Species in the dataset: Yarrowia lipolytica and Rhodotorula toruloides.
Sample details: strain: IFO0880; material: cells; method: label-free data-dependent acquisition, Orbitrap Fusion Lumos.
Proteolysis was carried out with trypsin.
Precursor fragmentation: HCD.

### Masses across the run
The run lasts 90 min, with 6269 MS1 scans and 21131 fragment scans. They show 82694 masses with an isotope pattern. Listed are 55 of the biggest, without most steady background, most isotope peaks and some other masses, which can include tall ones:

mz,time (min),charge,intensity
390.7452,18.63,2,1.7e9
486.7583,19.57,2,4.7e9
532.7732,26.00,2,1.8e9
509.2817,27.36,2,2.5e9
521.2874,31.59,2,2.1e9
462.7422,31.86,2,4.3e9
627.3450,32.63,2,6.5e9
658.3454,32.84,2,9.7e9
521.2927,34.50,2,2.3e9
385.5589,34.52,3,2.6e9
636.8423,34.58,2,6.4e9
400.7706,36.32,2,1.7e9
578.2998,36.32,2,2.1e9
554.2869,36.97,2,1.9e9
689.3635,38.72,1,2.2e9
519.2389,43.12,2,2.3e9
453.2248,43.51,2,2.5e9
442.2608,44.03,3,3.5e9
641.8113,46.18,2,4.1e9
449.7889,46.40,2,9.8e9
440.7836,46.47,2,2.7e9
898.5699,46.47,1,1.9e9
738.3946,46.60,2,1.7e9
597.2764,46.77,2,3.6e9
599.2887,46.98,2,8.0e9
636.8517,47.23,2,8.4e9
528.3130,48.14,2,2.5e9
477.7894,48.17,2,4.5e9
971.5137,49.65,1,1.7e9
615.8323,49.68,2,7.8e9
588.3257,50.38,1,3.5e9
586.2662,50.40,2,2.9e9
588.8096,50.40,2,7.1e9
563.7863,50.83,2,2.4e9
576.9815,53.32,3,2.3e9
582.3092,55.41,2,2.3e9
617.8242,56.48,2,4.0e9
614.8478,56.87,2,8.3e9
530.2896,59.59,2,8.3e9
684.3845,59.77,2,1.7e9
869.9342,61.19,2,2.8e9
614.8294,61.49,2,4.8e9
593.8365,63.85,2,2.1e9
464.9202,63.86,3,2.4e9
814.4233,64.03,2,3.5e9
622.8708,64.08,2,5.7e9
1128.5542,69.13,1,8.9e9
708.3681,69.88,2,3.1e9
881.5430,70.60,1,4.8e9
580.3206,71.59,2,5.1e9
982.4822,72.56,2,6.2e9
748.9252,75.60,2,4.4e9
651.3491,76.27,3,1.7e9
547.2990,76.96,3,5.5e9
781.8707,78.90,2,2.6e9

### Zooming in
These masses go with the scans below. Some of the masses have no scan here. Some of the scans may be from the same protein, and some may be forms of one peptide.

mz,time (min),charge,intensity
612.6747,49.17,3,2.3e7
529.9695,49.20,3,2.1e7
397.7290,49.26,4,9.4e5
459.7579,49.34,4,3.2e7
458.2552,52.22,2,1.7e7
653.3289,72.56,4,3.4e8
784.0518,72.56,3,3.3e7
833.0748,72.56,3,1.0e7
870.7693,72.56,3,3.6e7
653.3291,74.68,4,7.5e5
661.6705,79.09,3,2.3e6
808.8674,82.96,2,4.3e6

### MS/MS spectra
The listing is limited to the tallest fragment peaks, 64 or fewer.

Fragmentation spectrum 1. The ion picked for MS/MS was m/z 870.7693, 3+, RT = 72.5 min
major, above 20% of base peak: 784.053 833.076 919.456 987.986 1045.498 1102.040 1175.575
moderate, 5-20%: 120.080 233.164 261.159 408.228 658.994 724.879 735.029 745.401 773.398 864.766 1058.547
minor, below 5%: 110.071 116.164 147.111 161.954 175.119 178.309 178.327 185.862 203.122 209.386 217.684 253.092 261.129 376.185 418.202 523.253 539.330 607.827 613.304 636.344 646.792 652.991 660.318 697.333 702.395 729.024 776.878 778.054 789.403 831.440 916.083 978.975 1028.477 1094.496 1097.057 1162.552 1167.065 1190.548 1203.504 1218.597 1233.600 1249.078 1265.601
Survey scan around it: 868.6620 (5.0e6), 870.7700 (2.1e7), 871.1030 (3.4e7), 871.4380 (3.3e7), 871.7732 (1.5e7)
Marked peaks: 175.119 y(1) +R; 418.202 y(3) +NE; 1058.547 y(9); 607.827 y(10)^2 +R; 724.879 y(12)^2 +AY; 789.403 y(13)^2 +E; 919.456 y(15)^2 +PY; 987.986 y(16)^2 +H; 1045.498 y(17)^2 +D; 1102.040 y(18)^2 +L; 735.029 y(18)^3; 1175.575 y(19)^2 +F; 784.053 y(19)^3; 833.076 y(20)^3 +F; 261.159 b(2) +LF; 408.228 b(3) +F; 636.344 b(5) +LD; 773.398 b(6) +H; 1162.552 b(9) +PYE; 1233.600 b(10) +A; 776.878 b(12)^2 +YR; 1097.057 b(18)^2; 1218.597 b(20)^2 +NE; 978.975 y(16)-H2O^2; 1167.065 y(19)-NH3^2; 233.164 a(2); 745.401 a(6); 864.766 precursor-H2O^3; 253.092 int(DH); 376.185 int(FLD); 523.253 int(FFLD); 110.071 immonium H; 120.080 immonium F
Sequence: LFFLDHPYEAYRPTTLVENER
Assignment confidence: very strong, 99%
Source protein: Small ribosomal subunit protein mS23 (FGENESH: predicted gene_2.537, A0A0K3CA25)

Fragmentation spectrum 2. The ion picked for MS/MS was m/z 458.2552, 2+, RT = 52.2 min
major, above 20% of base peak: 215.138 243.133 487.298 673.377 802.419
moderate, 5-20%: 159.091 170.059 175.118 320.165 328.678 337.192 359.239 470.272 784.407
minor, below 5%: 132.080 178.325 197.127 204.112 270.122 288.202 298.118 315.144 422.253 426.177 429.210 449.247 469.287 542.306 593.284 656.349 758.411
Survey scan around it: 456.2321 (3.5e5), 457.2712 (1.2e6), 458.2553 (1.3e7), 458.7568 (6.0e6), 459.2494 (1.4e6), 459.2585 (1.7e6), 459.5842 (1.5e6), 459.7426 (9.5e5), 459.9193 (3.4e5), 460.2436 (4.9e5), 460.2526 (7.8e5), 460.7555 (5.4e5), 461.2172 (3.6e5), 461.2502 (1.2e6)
Marked peaks: 175.118 y(1) +R; 288.202 y(2) +L; 359.239 y(3) +A; 487.298 y(4) +Q; 673.377 y(5) +W; 337.192 y(5)^2; 802.419 y(6) +E; 243.133 b(2) +LE; 429.210 b(3) +W; 469.287 y(4)-H2O; 470.272 y(4)-NH3; 656.349 y(5)-NH3; 328.678 y(5)-NH3^2; 784.407 y(6)-H2O; 215.138 a(2); 449.247 precursor-H2O^2; 315.144 int(WQ); 159.091 immonium W
Sequence: LEWQALR
Assignment confidence: moderate, 75%
Next best: IEWQALR - very weak, 20%
I/L variants: identical fragment masses.
Source protein: Uncharacterized protein (FGENESH: predicted gene_2.99, A0A0K3C5S7)

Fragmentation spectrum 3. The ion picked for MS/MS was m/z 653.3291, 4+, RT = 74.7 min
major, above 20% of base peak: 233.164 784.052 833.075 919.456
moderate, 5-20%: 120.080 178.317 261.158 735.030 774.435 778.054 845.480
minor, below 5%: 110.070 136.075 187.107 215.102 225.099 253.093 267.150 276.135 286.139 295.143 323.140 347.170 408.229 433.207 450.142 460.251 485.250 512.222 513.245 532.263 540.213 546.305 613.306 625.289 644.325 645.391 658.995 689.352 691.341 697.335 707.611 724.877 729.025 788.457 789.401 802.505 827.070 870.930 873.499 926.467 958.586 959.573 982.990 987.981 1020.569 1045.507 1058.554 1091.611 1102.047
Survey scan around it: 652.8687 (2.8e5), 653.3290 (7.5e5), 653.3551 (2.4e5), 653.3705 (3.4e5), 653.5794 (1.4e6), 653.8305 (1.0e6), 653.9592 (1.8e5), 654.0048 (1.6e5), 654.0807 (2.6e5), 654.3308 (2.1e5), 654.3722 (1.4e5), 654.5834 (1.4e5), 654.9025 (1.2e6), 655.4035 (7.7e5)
Same neutral mass as scan 1, at another charge, but 2 min later. The peaks in common include that scan's y(13)^2, y(15)^2, y(16)^2, y(17)^2, y(18)^2, y(18)^3, y(19)^3 and y(20)^3.
Marked peaks: 1058.554 y(9); 689.352 y(11)^2 +YR; 724.877 y(12)^2 +A; 789.401 y(13)^2 +E; 870.930 y(14)^2 +Y; 919.456 y(15)^2 +P; 613.306 y(15)^3; 987.981 y(16)^2 +H; 658.995 y(16)^3; 1045.507 y(17)^2 +D; 697.335 y(17)^3; 1102.047 y(18)^2 +L; 735.030 y(18)^3; 784.052 y(19)^3 +F; 833.075 y(20)^3 +F; 261.158 b(2) +LF; 408.229 b(3) +F; 926.467 b(15)^2; 982.990 b(16)^2 +L; 233.164 a(2); 225.099 int(DH-CO); 253.093 int(DH); 267.150 int(FF-CO); 295.143 int(FF); 513.245 int(FLDH); 110.070 immonium H; 120.080 immonium F; 136.075 immonium Y
Sequence: LFFLDHPYEAYRPTTLVENER
Assignment confidence: very strong, 99%
Source protein: Small ribosomal subunit protein mS23 (FGENESH: predicted gene_2.537, A0A0K3CA25)

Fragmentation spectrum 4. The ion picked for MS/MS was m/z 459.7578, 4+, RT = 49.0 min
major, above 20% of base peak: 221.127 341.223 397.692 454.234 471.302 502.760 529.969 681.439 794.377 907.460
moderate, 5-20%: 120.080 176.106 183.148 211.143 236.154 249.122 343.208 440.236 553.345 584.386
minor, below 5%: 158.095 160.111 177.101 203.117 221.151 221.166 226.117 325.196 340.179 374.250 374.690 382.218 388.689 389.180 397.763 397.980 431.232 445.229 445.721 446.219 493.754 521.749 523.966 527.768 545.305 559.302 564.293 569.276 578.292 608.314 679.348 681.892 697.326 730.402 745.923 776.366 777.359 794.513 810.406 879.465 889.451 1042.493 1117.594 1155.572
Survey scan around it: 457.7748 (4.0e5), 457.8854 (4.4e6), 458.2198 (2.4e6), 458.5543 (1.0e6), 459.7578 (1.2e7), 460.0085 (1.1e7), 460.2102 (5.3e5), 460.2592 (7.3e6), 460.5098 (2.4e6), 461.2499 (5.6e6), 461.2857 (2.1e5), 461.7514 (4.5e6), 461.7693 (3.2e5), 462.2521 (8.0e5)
Marked peaks: 374.250 y(3) +ARK; 471.302 y(4) +P; 236.154 y(4)^2; 584.386 y(5) +L; 681.439 y(6) +P; 341.223 y(6)^2; 397.763 y(7)^2 +L; 681.892 y(12)^2; 745.923 y(13)^2 +Q; 529.969 y(14)^3 +P; 249.122 b(2) +TF; 1042.493 b(9); 521.749 b(9)^2; 1155.572 b(10) +L; 578.292 b(10)^2; 221.127 a(2); 183.148 int(LP-CO); 211.143 int(LP); 226.117 int(PQ); 325.196 int(PAR); 382.218 int(PQR); 608.314 int(PQRPE); 679.348 int(PQRPEA); 120.080 immonium F
Sequence: TFPQRPEADLPLPARK
Assignment confidence: very strong, 99%
Source protein: Small ribosomal subunit protein mS23 (FGENESH: predicted gene_2.537, A0A0K3CA25)

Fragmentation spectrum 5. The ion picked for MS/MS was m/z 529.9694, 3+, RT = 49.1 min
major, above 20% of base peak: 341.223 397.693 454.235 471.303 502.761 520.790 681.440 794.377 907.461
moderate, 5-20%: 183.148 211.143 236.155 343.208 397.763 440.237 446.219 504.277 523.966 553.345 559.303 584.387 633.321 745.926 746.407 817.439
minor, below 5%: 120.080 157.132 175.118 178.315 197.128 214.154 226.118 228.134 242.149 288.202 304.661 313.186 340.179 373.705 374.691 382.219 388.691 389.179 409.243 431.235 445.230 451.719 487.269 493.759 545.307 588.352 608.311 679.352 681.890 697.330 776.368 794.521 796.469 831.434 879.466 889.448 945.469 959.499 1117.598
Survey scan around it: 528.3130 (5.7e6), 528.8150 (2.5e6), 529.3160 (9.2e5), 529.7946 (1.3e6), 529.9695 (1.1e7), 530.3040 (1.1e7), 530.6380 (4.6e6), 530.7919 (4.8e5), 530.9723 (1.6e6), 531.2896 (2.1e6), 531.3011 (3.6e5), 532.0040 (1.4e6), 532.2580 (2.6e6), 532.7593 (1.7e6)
Against scan 4, this peptide measures about 248.12 Da lighter. Shared peaks include scan 4's y(4), y(4)^2, y(5), y(6), y(6)^2, y(7)^2, y(12)^2 and y(13)^2. Moved by the same mass, divided by the ion's charge: that scan's b(9) to 794.377 (b(7) here), b(9)^2 to 397.693 (b(7)^2 here), b(10) to 907.461 (b(8) here), b(10)^2 to 454.235 (b(8)^2 here).
Marked peaks: 471.303 y(4); 236.155 y(4)^2; 584.387 y(5) +L; 681.440 y(6) +P; 341.223 y(6)^2; 794.521 y(7) +L; 397.763 y(7)^2; 681.890 y(12)^2; 745.926 y(13)^2 +Q; 226.118 b(2) +PQ; 382.219 b(3) +R; 608.311 b(5) +PE; 304.661 b(5)^2; 679.352 b(6) +A; 340.179 b(6)^2; 794.377 b(7) +D; 397.693 b(7)^2; 907.461 b(8) +L; 454.235 b(8)^2; 502.761 b(9)^2 +P; 1117.598 b(10) +L; 559.303 b(10)^2; 776.368 b(7)-H2O; 388.691 b(7)-H2O^2; 389.179 b(7)-NH3^2; 889.448 b(8)-H2O; 445.230 b(8)-H2O^2; 493.759 b(9)-H2O^2; 879.466 a(8); 523.966 precursor-H2O^3; 183.148 int(LP-CO); 211.143 int(LP)
Sequence: PQRPEADLPLPARK
Assignment confidence: very strong, 99%
Source protein: Small ribosomal subunit protein mS23 (FGENESH: predicted gene_2.537, A0A0K3CA25)

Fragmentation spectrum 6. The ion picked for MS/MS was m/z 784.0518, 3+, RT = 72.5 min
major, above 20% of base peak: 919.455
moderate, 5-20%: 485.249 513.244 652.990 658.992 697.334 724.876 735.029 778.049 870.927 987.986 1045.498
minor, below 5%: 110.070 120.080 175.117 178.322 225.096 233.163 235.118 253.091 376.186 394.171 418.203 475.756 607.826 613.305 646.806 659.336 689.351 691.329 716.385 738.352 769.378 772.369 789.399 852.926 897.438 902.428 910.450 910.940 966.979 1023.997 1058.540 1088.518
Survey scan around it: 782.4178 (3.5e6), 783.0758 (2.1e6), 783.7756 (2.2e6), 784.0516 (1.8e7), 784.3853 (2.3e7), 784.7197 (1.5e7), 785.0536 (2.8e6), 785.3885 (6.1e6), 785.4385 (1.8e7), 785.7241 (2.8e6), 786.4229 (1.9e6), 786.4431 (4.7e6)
Against scan 1, this peptide measures about 260.15 Da lighter. The two peak together, so the shorter may have broken off the longer in the ion source. Recurring here: that scan's y(9), y(10)^2, y(12)^2, y(13)^2, y(15)^2, y(16)^2, y(17)^2 and y(18)^3. Shifted by that mass, divided by the ion's charge: scan 1's b(5) to 376.186 (b(3) here), b(6) to 513.244 (b(4) here), b(12)^2 to 646.806 (b(10)^2 here), b(18)^2 to 966.979 (b(16)^2 here), b(20)^2 to 1088.518 (b(18)^2 here).
Marked peaks: 175.117 y(1) +R; 418.203 y(3) +NE; 1058.540 y(9); 607.826 y(10)^2 +R; 689.351 y(11)^2 +Y; 724.876 y(12)^2 +A; 789.399 y(13)^2 +E; 870.927 y(14)^2 +Y; 919.455 y(15)^2 +P; 987.986 y(16)^2 +H; 658.992 y(16)^3; 1045.498 y(17)^2 +D; 697.334 y(17)^3; 735.029 y(18)^3 +L; 376.186 b(3) +FLD; 513.244 b(4) +H; 646.806 b(10)^2; 852.926 b(14)^2; 966.979 b(16)^2 +VE; 1023.997 b(17)^2 +N; 1088.518 b(18)^2 +E; 910.450 y(15)-H2O^2; 910.940 y(15)-NH3^2; 233.163 a(2); 485.249 a(4); 778.049 precursor-H2O^3; 225.096 int(DH-CO); 235.118 int(HP); 253.091 int(DH); 110.070 immonium H; 120.080 immonium F
Sequence: FLDHPYEAYRPTTLVENER
Assignment confidence: very strong, 99%
Source protein: Small ribosomal subunit protein mS23 (FGENESH: predicted gene_2.537, A0A0K3CA25)

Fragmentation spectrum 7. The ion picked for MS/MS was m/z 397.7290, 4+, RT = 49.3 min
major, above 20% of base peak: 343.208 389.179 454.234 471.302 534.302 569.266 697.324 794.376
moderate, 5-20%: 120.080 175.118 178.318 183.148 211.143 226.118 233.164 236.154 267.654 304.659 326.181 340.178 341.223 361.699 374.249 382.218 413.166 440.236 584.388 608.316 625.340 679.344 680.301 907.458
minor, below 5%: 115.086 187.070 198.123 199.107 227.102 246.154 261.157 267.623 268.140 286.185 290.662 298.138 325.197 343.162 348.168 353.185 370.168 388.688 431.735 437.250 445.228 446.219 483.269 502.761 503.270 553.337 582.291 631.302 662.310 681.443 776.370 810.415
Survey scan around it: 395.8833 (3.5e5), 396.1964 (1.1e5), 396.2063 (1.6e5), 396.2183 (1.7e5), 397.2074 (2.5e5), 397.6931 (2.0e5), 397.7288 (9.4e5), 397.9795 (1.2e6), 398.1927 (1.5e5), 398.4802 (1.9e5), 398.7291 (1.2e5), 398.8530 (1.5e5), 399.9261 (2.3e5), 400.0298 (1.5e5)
Same neutral mass as scan 5, in a different charge state and at about the same time. Shared peaks include scan 5's b(8), b(8)^2, b(9)^2, y(4), y(4)^2, y(5), y(6) and y(6)^2.
Marked peaks: 374.249 y(3) +ARK; 471.302 y(4) +P; 236.154 y(4)^2; 584.388 y(5) +L; 681.443 y(6) +P; 341.223 y(6)^2; 226.118 b(2) +PQ; 382.218 b(3) +R; 608.316 b(5) +PE; 304.659 b(5)^2; 679.344 b(6) +A; 340.178 b(6)^2; 794.376 b(7) +D; 907.458 b(8) +L; 454.234 b(8)^2; 502.761 b(9)^2 +P; 286.185 y(2)-NH3; 776.370 b(7)-H2O; 388.688 b(7)-H2O^2; 389.179 b(7)-NH3^2; 445.228 b(8)-H2O^2; 198.123 a(2); 183.148 int(LP-CO); 187.070 int(AD); 199.107 int(PE-CO); 211.143 int(LP); 227.102 int(PE); 298.138 int(PEA); 325.197 int(PAR); 413.166 int(PEAD)
Sequence: PQRPEADLPLPARK
Assignment confidence: very strong, 99%
Source protein: Small ribosomal subunit protein mS23 (FGENESH: predicted gene_2.537, A0A0K3CA25)

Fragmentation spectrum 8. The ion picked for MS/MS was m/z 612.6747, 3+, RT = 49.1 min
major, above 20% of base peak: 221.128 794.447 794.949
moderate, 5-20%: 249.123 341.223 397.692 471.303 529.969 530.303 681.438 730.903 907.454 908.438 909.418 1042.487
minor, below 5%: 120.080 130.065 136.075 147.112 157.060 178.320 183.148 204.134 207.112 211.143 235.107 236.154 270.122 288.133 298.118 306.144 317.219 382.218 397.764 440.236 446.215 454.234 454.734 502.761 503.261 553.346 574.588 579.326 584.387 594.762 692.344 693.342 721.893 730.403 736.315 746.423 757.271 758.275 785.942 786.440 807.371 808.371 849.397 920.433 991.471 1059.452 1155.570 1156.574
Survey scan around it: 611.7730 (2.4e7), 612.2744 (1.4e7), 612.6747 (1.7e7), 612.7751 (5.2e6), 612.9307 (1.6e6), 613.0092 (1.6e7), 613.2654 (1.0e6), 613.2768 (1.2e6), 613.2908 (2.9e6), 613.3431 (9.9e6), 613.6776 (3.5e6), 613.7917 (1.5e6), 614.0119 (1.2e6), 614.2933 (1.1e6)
Same neutral mass as scan 4, at another charge and at about the same time. Recurring here: scan 4's b(10), y(4), y(4)^2, y(5), y(6), y(6)^2, y(7)^2 and y(14)^3.
Marked peaks: 147.112 y(1) +K; 471.303 y(4) +PAR; 236.154 y(4)^2; 584.387 y(5) +L; 681.438 y(6) +P; 341.223 y(6)^2; 397.764 y(7)^2 +L; 794.447 y(14)^2; 529.969 y(14)^3; 249.123 b(2) +TF; 1042.487 b(9); 1155.570 b(10) +L; 785.942 y(14)-NH3^2; 221.128 a(2); 382.218 int(PQR); 120.080 immonium F; 786.440 y(14)-NH3^2 13C; 1156.574 b(10) 13C
Sequence: TFPQRPEADLPLPARK
Assignment confidence: strong, 90%
Source protein: Small ribosomal subunit protein mS23 (FGENESH: predicted gene_2.537, A0A0K3CA25)

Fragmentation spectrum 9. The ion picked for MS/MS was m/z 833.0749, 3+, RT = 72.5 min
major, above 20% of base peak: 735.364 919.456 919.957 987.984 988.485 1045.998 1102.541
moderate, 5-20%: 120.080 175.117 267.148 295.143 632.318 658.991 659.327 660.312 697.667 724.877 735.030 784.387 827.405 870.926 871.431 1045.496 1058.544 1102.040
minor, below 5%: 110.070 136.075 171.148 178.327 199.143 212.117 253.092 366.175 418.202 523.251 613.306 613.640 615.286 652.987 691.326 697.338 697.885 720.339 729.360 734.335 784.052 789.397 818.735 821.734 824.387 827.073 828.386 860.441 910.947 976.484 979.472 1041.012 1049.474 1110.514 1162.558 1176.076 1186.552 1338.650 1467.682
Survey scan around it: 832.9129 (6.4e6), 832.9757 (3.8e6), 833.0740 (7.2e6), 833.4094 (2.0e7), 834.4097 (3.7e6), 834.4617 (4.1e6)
Compared with scan 1, the neutral mass is about 113.08 Da lighter. The two peak together, so the shorter may have broken off the longer in the ion source. The peaks in common include that scan's y(12)^2, y(13)^2, y(15)^2, y(16)^2, y(17)^2, y(18)^2, y(18)^3 and y(19)^3. Shifted by that mass, divided by the ion's charge: that scan's b(3) to 295.143 (b(2) here), b(5) to 523.251 (b(4) here), b(6) to 660.312 (b(5) here), b(9) to 1049.474 (b(8) here), b(12)^2 to 720.339 (b(11)^2 here).
Marked peaks: 175.117 y(1) +R; 418.202 y(3) +NE; 860.441 y(7); 1058.544 y(9) +PT; 724.877 y(12)^2 +AYR; 789.397 y(13)^2 +E; 870.926 y(14)^2 +Y; 919.456 y(15)^2 +P; 987.984 y(16)^2 +H; 1045.496 y(17)^2 +D; 697.338 y(17)^3; 1102.040 y(18)^2 +L; 735.030 y(18)^3; 784.052 y(19)^3 +F; 295.143 b(2) +FF; 523.251 b(4) +LD; 660.312 b(5) +H; 1049.474 b(8) +PYE; 720.339 b(11)^2 +AYR; 910.947 y(15)-NH3^2; 979.472 y(16)-NH3^2; 267.148 a(2); 632.318 a(5); 827.073 precursor-H2O^3; 827.405 precursor-NH3^3; 366.175 int(LDH); 110.070 immonium H; 120.080 immonium F; 136.075 immonium Y; 735.364 y(18)^3 13C; 871.431 y(14)^2 13C; 919.957 y(15)^2 13C; 988.485 y(16)^2 13C; 1045.998 y(17)^2 13C; 1102.541 y(18)^2 13C
Sequence: FFLDHPYEAYRPTTLVENER
Assignment confidence: very strong, 99%
Source protein: Small ribosomal subunit protein mS23 (FGENESH: predicted gene_2.537, A0A0K3CA25)

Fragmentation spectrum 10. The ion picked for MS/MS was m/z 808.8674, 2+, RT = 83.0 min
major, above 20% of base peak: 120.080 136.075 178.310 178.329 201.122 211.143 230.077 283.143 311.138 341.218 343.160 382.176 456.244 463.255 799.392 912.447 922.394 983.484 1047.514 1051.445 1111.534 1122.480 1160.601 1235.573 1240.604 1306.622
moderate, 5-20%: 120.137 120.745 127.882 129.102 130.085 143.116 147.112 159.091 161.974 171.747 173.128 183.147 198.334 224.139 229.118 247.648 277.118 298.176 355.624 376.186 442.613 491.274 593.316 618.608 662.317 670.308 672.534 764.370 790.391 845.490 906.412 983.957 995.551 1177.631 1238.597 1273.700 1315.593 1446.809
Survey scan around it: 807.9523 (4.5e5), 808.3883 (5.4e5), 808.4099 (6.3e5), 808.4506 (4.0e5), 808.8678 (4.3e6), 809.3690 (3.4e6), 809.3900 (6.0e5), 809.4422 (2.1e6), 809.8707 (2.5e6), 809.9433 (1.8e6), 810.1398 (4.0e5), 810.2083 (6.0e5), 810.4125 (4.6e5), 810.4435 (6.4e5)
Marked peaks: 147.112 y(1) +K; 662.317 y(5); 922.394 y(7) +EM; 1051.445 y(8) +E; 1122.480 y(9) +A; 1235.573 y(10) +L; 1306.622 y(11) +A; 311.138 b(2) +YF; 382.176 b(3) +A; 129.102 y(1)-H2O; 130.085 y(1)-NH3; 201.122 y(2)-NH3; 283.143 a(2); 120.080 immonium F; 136.075 immonium Y; 159.091 immonium W
Sequence: YFALAEEMWEEAK
Assignment confidence: very strong, 99%
Source protein: Uncharacterized protein (FGENESH: predicted gene_2.99, A0A0K3C5S7)

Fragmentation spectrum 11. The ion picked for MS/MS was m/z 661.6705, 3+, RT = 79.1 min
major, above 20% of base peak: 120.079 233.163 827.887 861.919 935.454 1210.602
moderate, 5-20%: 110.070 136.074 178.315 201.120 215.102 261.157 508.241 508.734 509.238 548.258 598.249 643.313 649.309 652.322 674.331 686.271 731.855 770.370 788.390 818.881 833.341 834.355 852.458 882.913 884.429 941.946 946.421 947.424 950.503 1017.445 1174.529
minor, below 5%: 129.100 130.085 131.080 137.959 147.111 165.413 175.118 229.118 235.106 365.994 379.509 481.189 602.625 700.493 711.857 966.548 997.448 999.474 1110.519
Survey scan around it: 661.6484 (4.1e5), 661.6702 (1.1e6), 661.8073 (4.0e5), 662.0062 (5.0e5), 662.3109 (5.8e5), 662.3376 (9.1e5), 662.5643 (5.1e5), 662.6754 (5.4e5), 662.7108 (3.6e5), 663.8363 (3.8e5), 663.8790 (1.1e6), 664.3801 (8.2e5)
Compared with scan 1, this peptide measures about 627.30 Da lighter. Shared peaks include that scan's b(2). Shifted by that mass, divided by the ion's charge: scan 1's y(16)^2 to 674.331 (y(11)^2 here), y(17)^2 to 731.855 (y(12)^2 here), y(18)^2 to 788.390 (y(13)^2 here), y(19)^2 to 861.919 (y(14)^2 here).
Marked peaks: 1210.602 y(10); 674.331 y(11)^2 +H; 731.855 y(12)^2 +D; 788.390 y(13)^2 +L; 861.919 y(14)^2 +F; 935.454 y(15)^2 +F; 261.157 b(2) +LF; 233.163 a(2); 201.120 int(LD-CO); 229.118 int(LD); 235.106 int(AY); 110.070 immonium H; 120.079 immonium F; 136.074 immonium Y
Sequence: LFFLDHPYEAYRPTTL
Assignment confidence: strong, 90%
Source protein: Small ribosomal subunit protein mS23 (FGENESH: predicted gene_2.537, A0A0K3CA25)

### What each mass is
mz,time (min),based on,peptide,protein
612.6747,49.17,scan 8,TFPQRPEADLPLPARK,Small ribosomal subunit protein mS23 (A0A0K3CA25)
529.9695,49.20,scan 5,PQRPEADLPLPARK,Small ribosomal subunit protein mS23 (A0A0K3CA25)
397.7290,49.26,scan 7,PQRPEADLPLPARK,Small ribosomal subunit protein mS23 (A0A0K3CA25)
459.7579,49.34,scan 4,TFPQRPEADLPLPARK,Small ribosomal subunit protein mS23 (A0A0K3CA25)
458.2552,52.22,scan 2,LEWQALR (I or L uncertain),Uncharacterized protein (A0A0K3C5S7)
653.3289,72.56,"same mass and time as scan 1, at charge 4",LFFLDHPYEAYRPTTLVENER,Small ribosomal subunit protein mS23 (A0A0K3CA25)
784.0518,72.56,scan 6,FLDHPYEAYRPTTLVENER,Small ribosomal subunit protein mS23 (A0A0K3CA25)
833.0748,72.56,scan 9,FFLDHPYEAYRPTTLVENER,Small ribosomal subunit protein mS23 (A0A0K3CA25)
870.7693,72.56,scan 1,LFFLDHPYEAYRPTTLVENER,Small ribosomal subunit protein mS23 (A0A0K3CA25)
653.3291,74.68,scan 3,LFFLDHPYEAYRPTTLVENER,Small ribosomal subunit protein mS23 (A0A0K3CA25)
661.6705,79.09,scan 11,LFFLDHPYEAYRPTTL,Small ribosomal subunit protein mS23 (A0A0K3CA25)
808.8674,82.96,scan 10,YFALAEEMWEEAK,Uncharacterized protein (A0A0K3C5S7)

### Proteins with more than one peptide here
- Scans 1, 3, 4, 5, 6, 7, 8, 9 and 11: 6 peptides of Small ribosomal subunit protein mS23 (FGENESH: predicted gene_2.537, A0A0K3CA25). These scans cover residues 46-61 and 134-154 of its 338 residues.
- Scans 2 and 10: 2 peptides of Uncharacterized protein (FGENESH: predicted gene_2.99, A0A0K3C5S7). These scans cover residues 52-58 and 419-431 of its 744 residues.